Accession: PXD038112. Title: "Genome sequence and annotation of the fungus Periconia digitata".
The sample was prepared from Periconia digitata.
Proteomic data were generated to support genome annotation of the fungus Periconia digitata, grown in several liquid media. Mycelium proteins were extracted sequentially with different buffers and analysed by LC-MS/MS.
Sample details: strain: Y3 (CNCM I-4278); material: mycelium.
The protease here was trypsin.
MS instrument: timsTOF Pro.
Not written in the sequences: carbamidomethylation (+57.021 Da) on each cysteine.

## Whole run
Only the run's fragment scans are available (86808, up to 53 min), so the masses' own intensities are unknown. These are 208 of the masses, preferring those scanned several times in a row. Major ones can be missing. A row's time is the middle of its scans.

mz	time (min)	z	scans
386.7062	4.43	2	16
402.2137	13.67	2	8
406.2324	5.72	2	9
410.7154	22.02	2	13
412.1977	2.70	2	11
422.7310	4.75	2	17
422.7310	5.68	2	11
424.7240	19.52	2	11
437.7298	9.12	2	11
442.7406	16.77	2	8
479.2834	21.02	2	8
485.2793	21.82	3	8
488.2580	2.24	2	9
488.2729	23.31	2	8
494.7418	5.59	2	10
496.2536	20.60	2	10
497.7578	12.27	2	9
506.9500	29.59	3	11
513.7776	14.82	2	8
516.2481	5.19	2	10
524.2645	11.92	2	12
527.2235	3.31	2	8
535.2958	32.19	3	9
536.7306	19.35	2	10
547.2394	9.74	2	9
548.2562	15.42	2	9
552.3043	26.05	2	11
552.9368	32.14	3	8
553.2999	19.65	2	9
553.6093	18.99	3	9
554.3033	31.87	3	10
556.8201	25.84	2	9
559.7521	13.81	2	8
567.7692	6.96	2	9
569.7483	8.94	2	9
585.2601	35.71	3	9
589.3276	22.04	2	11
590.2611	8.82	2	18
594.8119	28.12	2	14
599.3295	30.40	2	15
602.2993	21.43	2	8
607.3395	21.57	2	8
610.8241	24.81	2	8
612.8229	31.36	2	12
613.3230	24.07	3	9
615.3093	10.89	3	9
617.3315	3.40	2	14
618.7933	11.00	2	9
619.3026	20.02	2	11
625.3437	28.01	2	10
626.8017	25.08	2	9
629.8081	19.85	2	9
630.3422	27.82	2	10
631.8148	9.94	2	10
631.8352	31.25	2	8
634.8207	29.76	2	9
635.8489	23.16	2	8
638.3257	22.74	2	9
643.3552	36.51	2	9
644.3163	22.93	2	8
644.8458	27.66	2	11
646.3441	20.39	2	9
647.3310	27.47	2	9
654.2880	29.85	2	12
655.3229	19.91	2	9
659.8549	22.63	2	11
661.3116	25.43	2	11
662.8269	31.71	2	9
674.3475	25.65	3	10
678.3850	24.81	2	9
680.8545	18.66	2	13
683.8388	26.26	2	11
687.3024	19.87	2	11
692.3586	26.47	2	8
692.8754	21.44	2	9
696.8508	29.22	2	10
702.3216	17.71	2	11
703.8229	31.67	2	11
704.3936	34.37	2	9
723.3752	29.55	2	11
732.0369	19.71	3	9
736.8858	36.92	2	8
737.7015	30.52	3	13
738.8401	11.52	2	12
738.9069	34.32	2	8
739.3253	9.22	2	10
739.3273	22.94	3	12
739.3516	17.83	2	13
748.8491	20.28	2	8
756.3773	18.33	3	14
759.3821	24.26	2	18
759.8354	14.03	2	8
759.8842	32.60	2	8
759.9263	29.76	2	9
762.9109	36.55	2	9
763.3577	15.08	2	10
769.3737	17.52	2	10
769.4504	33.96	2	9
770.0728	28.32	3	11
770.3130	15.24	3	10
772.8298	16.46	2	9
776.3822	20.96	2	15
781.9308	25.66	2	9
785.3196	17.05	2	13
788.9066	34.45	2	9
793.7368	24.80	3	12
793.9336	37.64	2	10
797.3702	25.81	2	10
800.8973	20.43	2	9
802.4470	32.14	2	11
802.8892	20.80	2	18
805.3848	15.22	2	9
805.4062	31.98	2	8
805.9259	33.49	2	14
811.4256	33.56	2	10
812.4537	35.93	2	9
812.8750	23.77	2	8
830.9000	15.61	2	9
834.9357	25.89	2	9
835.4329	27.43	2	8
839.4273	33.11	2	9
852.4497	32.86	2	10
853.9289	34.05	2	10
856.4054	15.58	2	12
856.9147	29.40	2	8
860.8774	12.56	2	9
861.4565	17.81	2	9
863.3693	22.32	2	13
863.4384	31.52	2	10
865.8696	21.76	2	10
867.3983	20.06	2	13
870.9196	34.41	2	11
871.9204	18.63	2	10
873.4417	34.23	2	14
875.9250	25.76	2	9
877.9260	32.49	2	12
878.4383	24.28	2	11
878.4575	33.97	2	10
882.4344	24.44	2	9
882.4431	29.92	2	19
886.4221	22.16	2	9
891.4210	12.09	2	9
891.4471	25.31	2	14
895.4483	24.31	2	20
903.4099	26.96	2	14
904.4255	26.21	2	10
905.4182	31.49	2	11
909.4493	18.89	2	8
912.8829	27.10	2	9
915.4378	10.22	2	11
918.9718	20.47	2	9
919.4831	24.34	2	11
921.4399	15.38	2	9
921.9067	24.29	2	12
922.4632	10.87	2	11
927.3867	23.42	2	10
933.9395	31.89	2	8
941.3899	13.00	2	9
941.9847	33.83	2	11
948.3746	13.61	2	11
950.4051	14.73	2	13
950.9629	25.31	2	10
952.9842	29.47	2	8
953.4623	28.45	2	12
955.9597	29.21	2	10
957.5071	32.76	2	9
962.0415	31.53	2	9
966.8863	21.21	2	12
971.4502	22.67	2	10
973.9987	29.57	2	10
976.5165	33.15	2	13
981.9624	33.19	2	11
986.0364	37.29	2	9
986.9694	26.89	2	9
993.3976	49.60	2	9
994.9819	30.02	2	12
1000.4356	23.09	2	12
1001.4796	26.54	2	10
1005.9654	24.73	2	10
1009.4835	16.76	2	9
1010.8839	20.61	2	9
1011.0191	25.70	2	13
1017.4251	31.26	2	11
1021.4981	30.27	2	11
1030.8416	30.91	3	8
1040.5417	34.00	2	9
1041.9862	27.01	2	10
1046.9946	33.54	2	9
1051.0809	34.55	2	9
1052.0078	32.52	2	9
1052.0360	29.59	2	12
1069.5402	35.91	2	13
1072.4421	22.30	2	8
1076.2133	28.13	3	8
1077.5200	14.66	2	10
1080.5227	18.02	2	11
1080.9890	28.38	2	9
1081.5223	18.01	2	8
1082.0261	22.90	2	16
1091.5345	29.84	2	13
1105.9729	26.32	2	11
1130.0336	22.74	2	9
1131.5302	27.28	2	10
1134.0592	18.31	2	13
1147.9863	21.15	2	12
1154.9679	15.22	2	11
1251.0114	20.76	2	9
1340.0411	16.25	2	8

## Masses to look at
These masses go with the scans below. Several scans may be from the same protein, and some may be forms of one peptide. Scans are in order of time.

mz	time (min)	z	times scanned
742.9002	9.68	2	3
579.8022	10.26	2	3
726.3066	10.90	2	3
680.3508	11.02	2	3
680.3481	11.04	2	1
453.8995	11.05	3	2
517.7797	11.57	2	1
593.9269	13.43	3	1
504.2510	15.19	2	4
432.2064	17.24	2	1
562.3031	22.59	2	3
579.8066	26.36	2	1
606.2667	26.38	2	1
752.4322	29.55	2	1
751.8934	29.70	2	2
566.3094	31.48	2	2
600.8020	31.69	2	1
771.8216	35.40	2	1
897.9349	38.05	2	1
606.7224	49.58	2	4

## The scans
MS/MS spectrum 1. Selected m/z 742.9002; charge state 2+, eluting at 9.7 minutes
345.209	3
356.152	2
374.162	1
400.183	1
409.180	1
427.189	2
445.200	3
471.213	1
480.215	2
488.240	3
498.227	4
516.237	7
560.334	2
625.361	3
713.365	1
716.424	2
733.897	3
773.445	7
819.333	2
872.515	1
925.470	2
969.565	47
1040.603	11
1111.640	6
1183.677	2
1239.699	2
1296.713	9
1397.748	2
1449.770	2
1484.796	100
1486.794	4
Peak labels: y3 +PTK at 345.21 | y5 +SK at 560.33 | y7 +GV at 716.42 | y8 +G at 773.45 | y9 +V at 872.52 | y10 +P at 969.57 | y11 +A at 1040.60 | y12 +A at 1111.64 | y14 +GA at 1239.70 | y15 +G at 1296.71 | y16 +T at 1397.75 | b5 at 374.16 | b6 +A at 445.20 | b7 +A at 516.24 | b12 at 925.47 | b5-18 at 356.15 | b6-18 at 427.19 | b7-18 at 498.23 | a7 at 488.24 | parent-18^2 at 733.90 | parent at 1484.80
Proposed peptide: STGGAAAPVGGVSKPTK - secure, 99%
Protein: RRM domain-containing protein (PDIGIT_LOCUS7315, A0A9W4UH81)

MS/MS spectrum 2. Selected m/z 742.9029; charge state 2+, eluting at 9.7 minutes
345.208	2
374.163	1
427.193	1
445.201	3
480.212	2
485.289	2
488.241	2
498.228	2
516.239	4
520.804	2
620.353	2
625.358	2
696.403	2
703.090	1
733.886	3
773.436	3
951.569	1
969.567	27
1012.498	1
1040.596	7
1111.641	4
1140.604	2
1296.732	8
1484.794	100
Same precursor as scan 1 and at about the same time. The peaks in common include that scan's b6, b7, y3, y8, y10, y11, y12 and y15.
Peak labels: y3 +PTK at 345.21 | y8 at 773.44 | y10 +PV at 969.57 | y10^2 at 485.29 | y11 +A at 1040.60 | y11^2 at 520.80 | y12 +A at 1111.64 | y14^2 +GA at 620.35 | y15 +G at 1296.73 | b5 at 374.16 | b6 +A at 445.20 | b7 +A at 516.24 | b13 at 1012.50 | b14 +K at 1140.60 | y10-18 at 951.57 | b6-18 at 427.19 | b7-18 at 498.23 | a7 at 488.24 | parent-18^2 at 733.89 | parent at 1484.79
Proposed peptide: STGGAAAPVGGVSKPTK - probable, 90%
Protein: RRM domain-containing protein (PDIGIT_LOCUS7315, A0A9W4UH81)

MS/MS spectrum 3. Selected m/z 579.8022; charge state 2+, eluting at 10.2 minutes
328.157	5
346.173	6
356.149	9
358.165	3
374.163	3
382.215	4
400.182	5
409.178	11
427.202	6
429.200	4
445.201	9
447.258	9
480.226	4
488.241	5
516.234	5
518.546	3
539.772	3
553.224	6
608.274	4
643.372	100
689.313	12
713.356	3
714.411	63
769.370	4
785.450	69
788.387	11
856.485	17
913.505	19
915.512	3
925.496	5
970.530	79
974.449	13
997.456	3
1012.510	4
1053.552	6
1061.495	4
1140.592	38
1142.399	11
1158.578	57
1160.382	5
Relative to scan 1, this peptide measures about 326.20 Da lighter. Shared peaks include scan 1's b5, b6 and b7. Shifted by that mass: scan 1's y8 to 447.26 (y5 here), y10 to 643.37 (y7 here), y11 to 714.41 (y8 here), y12 to 785.45 (y9 here), y14 to 913.51 (y11 here).
Peak labels: y5 at 447.26 | y7 +PV at 643.37 | y8 +A at 714.41 | y9 +A at 785.45 | y10 +A at 856.49 | y11 +G at 913.51 | y12 +G at 970.53 | b5 at 374.16 | b6 +A at 445.20 | b7 +A at 516.23 | b10 +PVG at 769.37 | b13 +GVS at 1012.51 | y13-18 at 1053.55 | b5-18 at 356.15 | a5 at 346.17 | a7 at 488.24
Proposed peptide: STGGAAAPVGGVSK - secure, 99%
Protein: RRM domain-containing protein (PDIGIT_LOCUS7315, A0A9W4UH81)

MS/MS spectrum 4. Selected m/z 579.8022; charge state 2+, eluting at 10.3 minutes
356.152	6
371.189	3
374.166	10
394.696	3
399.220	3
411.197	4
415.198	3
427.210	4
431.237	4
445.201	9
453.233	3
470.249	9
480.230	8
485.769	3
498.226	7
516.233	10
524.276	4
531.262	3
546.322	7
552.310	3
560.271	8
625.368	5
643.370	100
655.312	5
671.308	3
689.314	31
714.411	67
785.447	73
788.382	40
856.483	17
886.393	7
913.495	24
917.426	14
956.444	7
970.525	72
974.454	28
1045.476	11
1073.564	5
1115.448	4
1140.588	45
The same precursor as scan 3 and at about the same time. Shared peaks include scan 3's b6, b7, y7, y8, y9, y10, y11 and y12.
Peak labels: y6 at 546.32 | y7 +P at 643.37 | y8 +A at 714.41 | y9 +A at 785.45 | y10 +A at 856.48 | y11 +G at 913.50 | y12 +G at 970.53 | y12^2 at 485.77 | b5 at 374.17 | b6 +A at 445.20 | b7 +A at 516.23 | y7-18 at 625.37 | b5-18 at 356.15 | b7-18 at 498.23
Proposed peptide: STGGAAAPVGGVSK - secure, 99%
Protein: RRM domain-containing protein (PDIGIT_LOCUS7315, A0A9W4UH81)

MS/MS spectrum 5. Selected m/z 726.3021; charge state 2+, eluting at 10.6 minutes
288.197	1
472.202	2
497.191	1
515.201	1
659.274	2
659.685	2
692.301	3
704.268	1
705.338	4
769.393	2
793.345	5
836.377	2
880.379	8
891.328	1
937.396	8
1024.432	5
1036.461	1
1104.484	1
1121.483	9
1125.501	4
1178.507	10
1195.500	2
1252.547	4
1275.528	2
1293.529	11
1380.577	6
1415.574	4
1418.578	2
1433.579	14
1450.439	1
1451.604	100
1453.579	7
Peak labels: y5 at 692.30 | y6 +T at 793.35 | y7 +S at 880.38 | y8 +G at 937.40 | y9 +S at 1024.43 | y10 +P at 1121.48 | y11 +G at 1178.51 | y12 +D at 1293.53 | y13 +S at 1380.58 | b6 at 515.20 | y12-18 at 1275.53 | b6-18 at 497.19 | parent at 1451.60
Proposed peptide: ASDGPSGSTECDIR - secure, 99%
Protein: AAA+ ATPase domain-containing protein (PDIGIT_LOCUS2373, A0A9W4U802)

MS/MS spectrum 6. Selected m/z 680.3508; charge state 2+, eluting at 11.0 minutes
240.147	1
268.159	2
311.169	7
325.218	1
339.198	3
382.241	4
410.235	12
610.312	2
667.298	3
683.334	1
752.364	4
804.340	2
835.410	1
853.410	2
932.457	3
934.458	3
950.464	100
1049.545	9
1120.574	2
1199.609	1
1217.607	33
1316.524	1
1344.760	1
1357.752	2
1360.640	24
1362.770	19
Peak labels: y8 at 752.36 | y9 +T at 853.41 | y10 +P at 950.46 | y11 +V at 1049.55 | y12 +A at 1120.57 | y13 +P at 1217.61 | b4 at 311.17 | b5 +V at 410.24 | y9-18 at 835.41 | y10-18 at 932.46 | y13-18 at 1199.61 | a5 at 382.24 | internal-APAV at 339.20
Proposed peptide: AAPAVPTAPAGGDHK - probable, 90%
Protein: RRM domain-containing protein (PDIGIT_LOCUS7315, A0A9W4UH81)

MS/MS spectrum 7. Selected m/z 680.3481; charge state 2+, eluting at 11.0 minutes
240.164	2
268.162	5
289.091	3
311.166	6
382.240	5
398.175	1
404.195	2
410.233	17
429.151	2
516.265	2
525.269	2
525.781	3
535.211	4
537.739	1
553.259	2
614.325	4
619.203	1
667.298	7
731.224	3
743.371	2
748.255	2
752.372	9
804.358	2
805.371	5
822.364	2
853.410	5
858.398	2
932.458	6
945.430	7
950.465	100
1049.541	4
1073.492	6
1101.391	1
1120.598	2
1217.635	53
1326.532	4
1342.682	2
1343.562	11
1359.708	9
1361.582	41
The same precursor as scan 6 and at about the same time. Recurring here: scan 6's b4, b5, y8, y9, y10 and y11.
Peak labels: y8 at 752.37 | y9 +T at 853.41 | y10 +P at 950.47 | y11 +V at 1049.54 | y11^2 at 525.27 | y13 +PA at 1217.64 | b4 at 311.17 | b5 +V at 410.23 | y10-18 at 932.46 | y11-18^2 at 516.27 | a5 at 382.24 | internal-PAV at 268.16
Proposed peptide: AAPAVPTAPAGGDHK - probable, 90%
Protein: RRM domain-containing protein (PDIGIT_LOCUS7315, A0A9W4UH81)

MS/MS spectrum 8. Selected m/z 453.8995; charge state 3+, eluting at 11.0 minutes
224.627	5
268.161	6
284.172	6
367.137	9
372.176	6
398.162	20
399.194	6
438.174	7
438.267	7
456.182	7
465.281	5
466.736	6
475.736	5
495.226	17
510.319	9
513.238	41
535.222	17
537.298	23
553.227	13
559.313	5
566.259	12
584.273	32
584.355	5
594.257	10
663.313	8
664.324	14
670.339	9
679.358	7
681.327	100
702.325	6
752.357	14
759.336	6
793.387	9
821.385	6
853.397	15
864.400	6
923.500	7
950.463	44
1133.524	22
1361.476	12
Same neutral mass as scan 7, at another charge and at about the same time. Recurring here: scan 7's y8, y9 and y10.
Peak labels: y2 +HK at 284.17 | y3 +D at 399.19 | y5 +GG at 513.24 | y6 +A at 584.27 | y7 +P at 681.33 | y8 +A at 752.36 | y9 +T at 853.40 | y10 +P at 950.46 | y10^2 at 475.74 | y5-18 at 495.23 | y6-18 at 566.26 | y7-18 at 663.31 | y10-18^2 at 466.74 | internal-PAGGD at 398.16 | internal-PAGGDH at 535.22 | internal-PAVPTA at 537.30
Proposed peptide: AAPAVPTAPAGGDHK - secure, 99%
Protein: RRM domain-containing protein (PDIGIT_LOCUS7315, A0A9W4UH81)

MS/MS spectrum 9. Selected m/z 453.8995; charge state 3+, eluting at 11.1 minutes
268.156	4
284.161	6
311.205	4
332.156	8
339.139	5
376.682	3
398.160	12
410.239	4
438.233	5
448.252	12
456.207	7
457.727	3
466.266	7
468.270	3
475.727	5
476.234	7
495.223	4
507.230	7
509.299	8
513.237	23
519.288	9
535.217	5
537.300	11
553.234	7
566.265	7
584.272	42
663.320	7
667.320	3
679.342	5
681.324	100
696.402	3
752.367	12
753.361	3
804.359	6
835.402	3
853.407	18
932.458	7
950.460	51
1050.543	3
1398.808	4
The same precursor as scan 8 and at about the same time. Recurring here: scan 8's y5, y6, y7, y8, y9 and y10.
Peak labels: y5 at 513.24 | y6 +A at 584.27 | y7 +P at 681.32 | y8 +A at 752.37 | y8^2 at 376.68 | y9 +T at 853.41 | y10 +P at 950.46 | b5 at 410.24 | y5-18 at 495.22 | y6-18 at 566.27 | y7-18 at 663.32 | y9-18 at 835.40 | internal-PAGGD at 398.16 | internal-PTAPA at 438.23 | internal-PAGGDH at 535.22 | internal-PAVPTA at 537.30
Proposed peptide: AAPAVPTAPAGGDHK - probable, 90%
Protein: RRM domain-containing protein (PDIGIT_LOCUS7315, A0A9W4UH81)

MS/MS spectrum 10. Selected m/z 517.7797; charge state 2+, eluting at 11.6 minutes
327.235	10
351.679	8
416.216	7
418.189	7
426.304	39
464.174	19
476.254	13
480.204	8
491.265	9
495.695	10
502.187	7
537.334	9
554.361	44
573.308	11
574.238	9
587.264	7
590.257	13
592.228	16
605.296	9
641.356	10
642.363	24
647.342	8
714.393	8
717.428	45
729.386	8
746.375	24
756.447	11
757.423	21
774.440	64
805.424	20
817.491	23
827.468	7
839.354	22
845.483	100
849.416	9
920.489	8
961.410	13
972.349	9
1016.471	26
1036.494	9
Peak labels: b3 +KVV at 327.24 | b4 +V at 426.30 | b5 +Q at 554.36 | b6 +Y at 717.43 | b7 +G at 774.44 | b8 +A at 845.48 | y5-17 at 464.17 | y6-17 at 592.23 | b5-17 at 537.33 | b7-18 at 756.45 | b7-17 at 757.42 | b8-18 at 827.47 | a8 at 817.49
Proposed peptide: KVVVQYGANG - secure, 99%
Protein: RRM domain-containing protein (PDIGIT_LOCUS7315, A0A9W4UH81)

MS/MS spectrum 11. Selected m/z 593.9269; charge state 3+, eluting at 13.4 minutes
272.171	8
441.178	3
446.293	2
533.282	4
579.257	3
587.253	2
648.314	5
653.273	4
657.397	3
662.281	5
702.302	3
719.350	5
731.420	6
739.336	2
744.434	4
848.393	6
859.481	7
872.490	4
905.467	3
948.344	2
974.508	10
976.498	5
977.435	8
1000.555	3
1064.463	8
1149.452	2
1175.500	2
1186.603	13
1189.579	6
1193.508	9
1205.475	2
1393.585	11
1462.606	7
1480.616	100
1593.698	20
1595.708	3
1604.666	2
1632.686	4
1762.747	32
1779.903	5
Peak labels: y5 at 648.31 | y6 +A at 719.35 | y7 +E at 848.39 | y8 +E at 977.44 | y9 +S at 1064.46 | y10 +E at 1193.51 | y12 +AE at 1393.59 | y13 +S at 1480.62 | y14 +I at 1593.70 | y10-18 at 1175.50 | y13-18 at 1462.61 | a2 at 272.17
Proposed peptide: WISAEESEEADKEEK - secure, 99%
Protein: Nap family protein (PDIGIT_LOCUS2735, A0A9W4U4G3)

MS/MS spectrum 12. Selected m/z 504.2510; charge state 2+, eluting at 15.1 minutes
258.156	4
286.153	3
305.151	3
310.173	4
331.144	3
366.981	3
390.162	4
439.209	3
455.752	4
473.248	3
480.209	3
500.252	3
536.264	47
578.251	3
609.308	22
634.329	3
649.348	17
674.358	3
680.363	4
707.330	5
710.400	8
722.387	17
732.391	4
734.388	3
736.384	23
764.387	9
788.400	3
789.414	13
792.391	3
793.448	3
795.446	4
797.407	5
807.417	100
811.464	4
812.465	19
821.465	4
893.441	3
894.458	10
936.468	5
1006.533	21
Peak labels: y2 +YK at 310.17 | y3 +E at 439.21 | y4 +P at 536.26 | y5 +L at 649.35 | y6 +S at 736.38 | y7 +A at 807.42 | y8 +E at 936.47 | y7-18 at 789.41 | internal-PEY at 390.16
Proposed peptide: AEASLPEYK - secure, 99%
Protein: Nap family protein (PDIGIT_LOCUS2735, A0A9W4U4G3)

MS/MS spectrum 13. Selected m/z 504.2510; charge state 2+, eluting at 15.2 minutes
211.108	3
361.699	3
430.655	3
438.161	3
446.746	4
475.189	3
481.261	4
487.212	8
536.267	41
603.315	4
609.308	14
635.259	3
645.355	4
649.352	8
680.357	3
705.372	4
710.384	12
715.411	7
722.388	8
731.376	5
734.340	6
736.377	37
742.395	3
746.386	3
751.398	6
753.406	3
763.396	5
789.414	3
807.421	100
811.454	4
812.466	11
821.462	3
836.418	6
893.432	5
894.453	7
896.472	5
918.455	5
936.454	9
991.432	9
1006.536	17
The same precursor as scan 12 and at about the same time. The peaks in common include scan 12's y4, y5, y6, y7 and y8.
Peak labels: y4 at 536.27 | y5 +L at 649.35 | y6 +S at 736.38 | y7 +A at 807.42 | y8 +E at 936.45 | y7-18 at 789.41 | y8-18 at 918.46
Proposed peptide: AEASLPEYK - secure, 99%
Protein: Nap family protein (PDIGIT_LOCUS2735, A0A9W4U4G3)

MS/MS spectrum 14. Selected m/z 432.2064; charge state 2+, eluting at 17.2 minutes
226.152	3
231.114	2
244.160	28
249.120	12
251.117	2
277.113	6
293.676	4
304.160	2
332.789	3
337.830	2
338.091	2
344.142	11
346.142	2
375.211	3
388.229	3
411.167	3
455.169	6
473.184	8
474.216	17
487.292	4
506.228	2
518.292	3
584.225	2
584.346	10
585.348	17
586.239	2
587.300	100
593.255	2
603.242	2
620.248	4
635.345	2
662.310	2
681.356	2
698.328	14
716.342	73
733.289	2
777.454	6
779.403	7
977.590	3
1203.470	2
Peak labels: y4 at 474.22 | y5 +I at 587.30 | y6 +E at 716.34 | b2 +FE at 277.11 | b5 +IDD at 620.25 | y2-18 at 226.15 | y6-18 at 698.33 | a2 at 249.12 | internal-IDD at 344.14 | internal-EIDD at 473.18
Proposed peptide: FEIDDPK - secure, 98%
Protein: Nap family protein (PDIGIT_LOCUS2735, A0A9W4U4G3)

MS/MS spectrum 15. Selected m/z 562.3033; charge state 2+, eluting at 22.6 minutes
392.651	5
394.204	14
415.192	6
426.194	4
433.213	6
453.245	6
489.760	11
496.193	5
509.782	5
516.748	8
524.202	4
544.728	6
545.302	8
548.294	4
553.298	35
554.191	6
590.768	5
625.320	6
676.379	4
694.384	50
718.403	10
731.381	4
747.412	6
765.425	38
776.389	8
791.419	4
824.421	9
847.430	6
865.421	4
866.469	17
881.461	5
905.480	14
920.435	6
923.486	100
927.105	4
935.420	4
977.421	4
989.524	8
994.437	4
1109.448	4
Peak labels: y6 at 694.38 | y7 +A at 765.43 | y8 +T at 866.47 | y9 +G at 923.49 | b8 at 731.38 | y6-18 at 676.38 | y7-18 at 747.41 | y9-18 at 905.48 | y9-18^2 at 453.25 | y10-18^2 at 509.78 | parent-18^2 at 553.30
Proposed peptide: SLGTATVTFAR - secure, 99%
Protein: RRM domain-containing protein (PDIGIT_LOCUS7315, A0A9W4UH81)

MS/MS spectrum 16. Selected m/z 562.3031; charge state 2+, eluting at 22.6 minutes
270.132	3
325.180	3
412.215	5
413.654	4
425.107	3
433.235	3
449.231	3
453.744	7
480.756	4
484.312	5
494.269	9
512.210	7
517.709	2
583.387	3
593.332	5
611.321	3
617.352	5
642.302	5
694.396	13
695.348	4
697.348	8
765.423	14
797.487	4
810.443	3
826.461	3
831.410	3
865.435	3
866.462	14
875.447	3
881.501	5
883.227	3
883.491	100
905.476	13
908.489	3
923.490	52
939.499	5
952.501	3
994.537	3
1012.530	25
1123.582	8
Same precursor as scan 15 and at about the same time. Shared peaks include that scan's y6, y7, y8 and y9.
Peak labels: y4 at 494.27 | y5 +V at 593.33 | y6 +T at 694.40 | y7 +A at 765.42 | y8 +T at 866.46 | y9 +G at 923.49 | y9-18 at 905.48 | y9-17^2 at 453.74 | b5-18 at 412.22
Proposed peptide: SLGTATVTFAR - secure, 99%
Protein: RRM domain-containing protein (PDIGIT_LOCUS7315, A0A9W4UH81)

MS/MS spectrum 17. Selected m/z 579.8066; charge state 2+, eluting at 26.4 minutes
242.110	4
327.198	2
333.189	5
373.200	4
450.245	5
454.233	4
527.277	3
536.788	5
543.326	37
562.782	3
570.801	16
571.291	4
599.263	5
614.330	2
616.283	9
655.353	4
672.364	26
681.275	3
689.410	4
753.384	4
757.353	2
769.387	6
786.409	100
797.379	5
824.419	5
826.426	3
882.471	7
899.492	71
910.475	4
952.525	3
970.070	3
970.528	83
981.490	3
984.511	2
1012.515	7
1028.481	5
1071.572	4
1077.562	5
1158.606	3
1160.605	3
Peak labels: y2 +WK at 333.19 | y4 +PL at 543.33 | y5 +E at 672.36 | y6 +N at 786.41 | y7 +L at 899.49 | y7^2 at 450.25 | y8 +A at 970.53 | y9 +T at 1071.57 | b4 at 373.20 | b6 +NE at 616.28 | b8 +PL at 826.43 | b9 +W at 1012.52 | y6-17 at 769.39 | y7-17 at 882.47 | y8-18 at 952.53 | y9-18^2 at 527.28 | b3-18 at 242.11 | b6-17 at 599.26 | a9 at 984.51 | parent-18^2 at 570.80 | parent-17^2 at 571.29 | parent at 1158.61
Proposed peptide: STALNEPLWK - secure, 99%
Protein: Nap family protein (PDIGIT_LOCUS2735, A0A9W4U4G3)

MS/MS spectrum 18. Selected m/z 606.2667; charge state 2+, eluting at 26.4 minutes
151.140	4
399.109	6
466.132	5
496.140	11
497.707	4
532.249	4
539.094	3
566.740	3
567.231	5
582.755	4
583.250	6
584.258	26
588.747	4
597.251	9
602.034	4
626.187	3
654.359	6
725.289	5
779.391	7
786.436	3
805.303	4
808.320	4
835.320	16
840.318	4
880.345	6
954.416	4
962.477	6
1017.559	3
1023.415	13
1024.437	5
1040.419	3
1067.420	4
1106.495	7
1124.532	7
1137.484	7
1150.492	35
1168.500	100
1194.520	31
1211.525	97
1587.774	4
Peak labels: y5 at 725.29 | y9-18 at 1106.50 | parent-18^2 at 597.25 | parent at 1211.53
Proposed peptide: STALNEPLWK with an iron(III) ion in place of three protons (+52.911 Da); the site is not settled - outside chance, 25%
Protein: Nap family protein (PDIGIT_LOCUS2735, A0A9W4U4G3), if the peptide is right

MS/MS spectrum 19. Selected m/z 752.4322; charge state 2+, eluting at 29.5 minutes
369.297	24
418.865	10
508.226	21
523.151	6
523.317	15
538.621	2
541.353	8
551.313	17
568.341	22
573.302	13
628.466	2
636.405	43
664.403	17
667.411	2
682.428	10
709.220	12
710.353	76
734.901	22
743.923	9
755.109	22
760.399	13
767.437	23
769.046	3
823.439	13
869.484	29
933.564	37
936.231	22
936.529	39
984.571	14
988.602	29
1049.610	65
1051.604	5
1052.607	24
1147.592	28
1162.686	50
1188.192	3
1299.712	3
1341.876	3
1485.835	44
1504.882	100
Peak labels: y7 at 573.30 | y8 +H at 710.35 | y9 +L at 823.44 | y10 +L at 936.53 | y11 +L at 1049.61 | y12 +I at 1162.69 | b6 at 568.34 | b10 at 988.60 | b11^2 +G at 523.32 | b6-17 at 551.31 | b7-17 at 664.40 | parent-17^2 at 743.92
Proposed peptide: GNGLILLLHGGPGTGK - secure, 99%
Protein: AAA+ ATPase domain-containing protein (PDIGIT_LOCUS2373, A0A9W4U802)

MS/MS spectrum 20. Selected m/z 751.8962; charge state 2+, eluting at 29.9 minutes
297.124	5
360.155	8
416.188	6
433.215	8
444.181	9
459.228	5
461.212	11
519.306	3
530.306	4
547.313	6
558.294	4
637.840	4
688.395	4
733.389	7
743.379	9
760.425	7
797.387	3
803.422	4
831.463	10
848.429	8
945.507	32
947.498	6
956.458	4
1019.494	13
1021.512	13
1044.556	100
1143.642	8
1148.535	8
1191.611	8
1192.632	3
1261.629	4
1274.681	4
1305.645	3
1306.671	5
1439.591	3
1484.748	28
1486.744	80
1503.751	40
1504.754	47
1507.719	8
Peak labels: y5 at 547.31 | y7 +NV at 760.43 | y8 +A at 831.46 | y9 +N at 945.51 | y10 +V at 1044.56 | y11 +V at 1143.64 | y12 +M at 1274.68 | y12^2 at 637.84 | b3 +VEM at 360.16 | b4 +V at 459.23 | b5 +V at 558.29 | b7 +NA at 743.38
Proposed peptide: VEMVVNANVLATSR - secure, 99%
Protein: RRM domain-containing protein (PDIGIT_LOCUS7315, A0A9W4UH81)

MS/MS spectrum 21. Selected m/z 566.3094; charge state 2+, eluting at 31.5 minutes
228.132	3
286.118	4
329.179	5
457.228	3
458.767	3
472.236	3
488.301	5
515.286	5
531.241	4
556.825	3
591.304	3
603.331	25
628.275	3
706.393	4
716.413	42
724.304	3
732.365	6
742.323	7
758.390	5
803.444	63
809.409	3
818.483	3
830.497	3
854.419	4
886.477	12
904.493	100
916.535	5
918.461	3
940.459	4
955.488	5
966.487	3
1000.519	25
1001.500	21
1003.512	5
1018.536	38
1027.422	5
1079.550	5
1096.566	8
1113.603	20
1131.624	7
Peak labels: y4 at 488.30 | y5 +D at 603.33 | y6 +L at 716.41 | y7 +S at 803.44 | y8 +T at 904.49 | y9 +N at 1018.54 | b2 +LN at 228.13 | b3 +T at 329.18 | y8-18 at 886.48 | y9-18 at 1000.52 | y9-17 at 1001.50 | b7-17 at 742.32 | b8-18 at 854.42 | internal-LDDI at 457.23
Proposed peptide: LNTSLDDILK - secure, 99%
Protein: RRM domain-containing protein (PDIGIT_LOCUS7315, A0A9W4UH81)

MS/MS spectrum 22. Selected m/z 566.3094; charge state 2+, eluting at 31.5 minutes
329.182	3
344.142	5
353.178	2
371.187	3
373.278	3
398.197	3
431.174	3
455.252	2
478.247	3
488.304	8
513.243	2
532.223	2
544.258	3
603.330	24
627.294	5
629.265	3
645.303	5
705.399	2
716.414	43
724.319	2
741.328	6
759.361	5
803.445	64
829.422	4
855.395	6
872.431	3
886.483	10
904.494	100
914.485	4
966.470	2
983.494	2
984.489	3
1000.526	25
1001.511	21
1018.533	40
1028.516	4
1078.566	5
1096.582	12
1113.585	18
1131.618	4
The same precursor as scan 21 and at about the same time. Recurring here: scan 21's b3, y4, y5, y6, y7, y8 and y9.
Peak labels: y3 +ILK at 373.28 | y4 +D at 488.30 | y5 +D at 603.33 | y6 +L at 716.41 | y7 +S at 803.45 | y8 +T at 904.49 | y9 +N at 1018.53 | b3 +LNT at 329.18 | b8 at 872.43 | y8-18 at 886.48 | y9-18 at 1000.53 | y9-17 at 1001.51 | b4-18 at 398.20 | b6-17 at 627.29 | parent at 1131.62 | internal-LDD at 344.14 | internal-SLDD at 431.17
Proposed peptide: LNTSLDDILK - secure, 99%
Protein: RRM domain-containing protein (PDIGIT_LOCUS7315, A0A9W4UH81)

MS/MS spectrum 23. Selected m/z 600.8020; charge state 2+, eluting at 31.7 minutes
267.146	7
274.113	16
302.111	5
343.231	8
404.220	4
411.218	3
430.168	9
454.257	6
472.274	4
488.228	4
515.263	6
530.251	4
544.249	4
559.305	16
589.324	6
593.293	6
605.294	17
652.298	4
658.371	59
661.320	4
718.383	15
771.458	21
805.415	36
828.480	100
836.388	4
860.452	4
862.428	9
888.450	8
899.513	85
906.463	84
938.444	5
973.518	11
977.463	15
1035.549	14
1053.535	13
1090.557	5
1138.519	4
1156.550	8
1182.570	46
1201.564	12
Peak labels: y3 +PVK at 343.23 | y4 +E at 472.27 | y5 +S at 559.31 | y6 +V at 658.37 | y7 +L at 771.46 | y8 +G at 828.48 | y9 +A at 899.51 | b2 +DW at 302.11 | b4 +AG at 430.17 | y4-18 at 454.26 | a2 at 274.11
Proposed peptide: DWAGLVSEPVK - probable, 90%
Protein: Nap family protein (PDIGIT_LOCUS2735, A0A9W4U4G3)

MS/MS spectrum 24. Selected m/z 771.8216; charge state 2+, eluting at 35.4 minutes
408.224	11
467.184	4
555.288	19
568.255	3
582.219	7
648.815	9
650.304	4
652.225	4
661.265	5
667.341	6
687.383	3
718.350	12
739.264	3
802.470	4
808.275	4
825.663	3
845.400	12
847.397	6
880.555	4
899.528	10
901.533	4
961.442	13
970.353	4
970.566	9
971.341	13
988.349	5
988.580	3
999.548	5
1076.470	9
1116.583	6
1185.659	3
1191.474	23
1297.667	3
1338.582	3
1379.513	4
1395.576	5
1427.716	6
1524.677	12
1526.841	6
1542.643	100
Peak labels: y3 +FNK at 408.22 | y4 +F at 555.29 | y5 +Y at 718.35 | y6 +E at 847.40 | y7 +N at 961.44 | y8 +D at 1076.47 | y9 +D at 1191.47 | y10 +F at 1338.58 | y11 +G at 1395.58 | b4 at 467.18 | b5 +D at 582.22 | b8 +NEY at 988.35 | y10-17^2 at 661.27 | b7-17 at 808.28 | b8-18 at 970.35 | b8-17 at 971.34 | b11-17 at 1379.51 | parent at 1542.64
Proposed peptide: FGFDDNEYFFNK - secure, 99%
Protein: Nap family protein (PDIGIT_LOCUS2735, A0A9W4U4G3)

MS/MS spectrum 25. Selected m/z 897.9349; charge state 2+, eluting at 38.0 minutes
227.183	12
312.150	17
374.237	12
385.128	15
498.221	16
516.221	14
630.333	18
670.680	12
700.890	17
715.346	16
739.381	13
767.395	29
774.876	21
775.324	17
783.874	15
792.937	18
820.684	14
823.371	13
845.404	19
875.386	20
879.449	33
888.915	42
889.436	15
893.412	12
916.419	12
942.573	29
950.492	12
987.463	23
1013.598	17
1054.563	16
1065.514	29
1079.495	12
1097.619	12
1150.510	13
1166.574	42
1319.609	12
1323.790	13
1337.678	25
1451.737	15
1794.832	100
Peak labels: y8 at 879.45 | y9 +A at 950.49 | y10 +D at 1065.51 | y11 +T at 1166.57 | y15^2 at 783.87 | b5 at 516.22 | b8 +LTD at 845.40 | b9 +A at 916.42 | b10 +A at 987.46 | b11 +Y at 1150.51 | y15-18^2 at 774.88 | b3-18 at 312.15 | b5-18 at 498.22 | parent-18^2 at 888.92 | parent-17^2 at 889.44
Proposed peptide: DLTEGLTDAAYDLAQAK - secure, 99%
Protein: Nap family protein (PDIGIT_LOCUS2735, A0A9W4U4G3)

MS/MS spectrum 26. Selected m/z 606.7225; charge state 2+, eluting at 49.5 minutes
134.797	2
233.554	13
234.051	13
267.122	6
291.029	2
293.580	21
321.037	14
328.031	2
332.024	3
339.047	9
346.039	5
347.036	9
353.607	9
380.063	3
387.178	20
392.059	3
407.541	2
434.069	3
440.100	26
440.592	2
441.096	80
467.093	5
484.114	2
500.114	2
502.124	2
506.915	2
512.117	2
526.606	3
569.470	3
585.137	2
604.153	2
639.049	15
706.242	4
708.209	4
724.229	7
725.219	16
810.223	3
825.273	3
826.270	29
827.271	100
Peak labels: none
Proposed peptide: unidentified

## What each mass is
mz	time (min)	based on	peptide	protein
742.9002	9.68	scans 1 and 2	STGGAAAPVGGVSKPTK	RRM domain-containing protein (A0A9W4UH81)
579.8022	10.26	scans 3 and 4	STGGAAAPVGGVSK	RRM domain-containing protein (A0A9W4UH81)
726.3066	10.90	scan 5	ASDGPSGSTECDIR	AAA+ ATPase domain-containing protein (A0A9W4U802)
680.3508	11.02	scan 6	AAPAVPTAPAGGDHK	RRM domain-containing protein (A0A9W4UH81)
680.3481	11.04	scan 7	AAPAVPTAPAGGDHK	RRM domain-containing protein (A0A9W4UH81)
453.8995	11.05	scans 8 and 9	AAPAVPTAPAGGDHK	RRM domain-containing protein (A0A9W4UH81)
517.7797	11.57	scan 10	KVVVQYGANG	RRM domain-containing protein (A0A9W4UH81)
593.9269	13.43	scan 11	WISAEESEEADKEEK	Nap family protein (A0A9W4U4G3)
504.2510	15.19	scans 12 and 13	AEASLPEYK	Nap family protein (A0A9W4U4G3)
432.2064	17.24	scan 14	FEIDDPK	Nap family protein (A0A9W4U4G3)
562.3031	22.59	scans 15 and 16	SLGTATVTFAR	RRM domain-containing protein (A0A9W4UH81)
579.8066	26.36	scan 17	STALNEPLWK	Nap family protein (A0A9W4U4G3)
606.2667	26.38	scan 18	STALNEPLWK and an iron(III) ion in place of three protons (+52.911 Da), position not fixed by the fragments (only a guess)	Nap family protein (A0A9W4U4G3), if the peptide is right
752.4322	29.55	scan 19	GNGLILLLHGGPGTGK	AAA+ ATPase domain-containing protein (A0A9W4U802)
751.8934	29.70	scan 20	VEMVVNANVLATSR	RRM domain-containing protein (A0A9W4UH81)
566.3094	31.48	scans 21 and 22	LNTSLDDILK	RRM domain-containing protein (A0A9W4UH81)
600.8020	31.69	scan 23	DWAGLVSEPVK	Nap family protein (A0A9W4U4G3)
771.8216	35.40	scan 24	FGFDDNEYFFNK	Nap family protein (A0A9W4U4G3)
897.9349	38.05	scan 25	DLTEGLTDAAYDLAQAK	Nap family protein (A0A9W4U4G3)
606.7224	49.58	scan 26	unassigned	-

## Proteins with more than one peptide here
- Scans 1, 2, 3, 4, 6, 7, 8, 9, 10, 15, 16, 20, 21 and 22: 7 peptides of RRM domain-containing protein (PDIGIT_LOCUS7315, A0A9W4UH81). These scans cover residues 9-18, 39-55, 63-77, 97-106, 108-118 and 141-154 of its 256 residues.
- Scans 5 and 19: 2 peptides of AAA+ ATPase domain-containing protein (PDIGIT_LOCUS2373, A0A9W4U802). These scans cover residues 564-577 and 739-754 of its 968 residues.
- Scans 11, 12, 13, 14, 17, 23, 24 and 25: 7 peptides of Nap family protein (PDIGIT_LOCUS2735, A0A9W4U4G3). These scans cover residues 52-61, 109-115, 125-136, 149-159, 167-183, 198-206 and 234-248 of its 355 residues. Scan 18 may belong here too.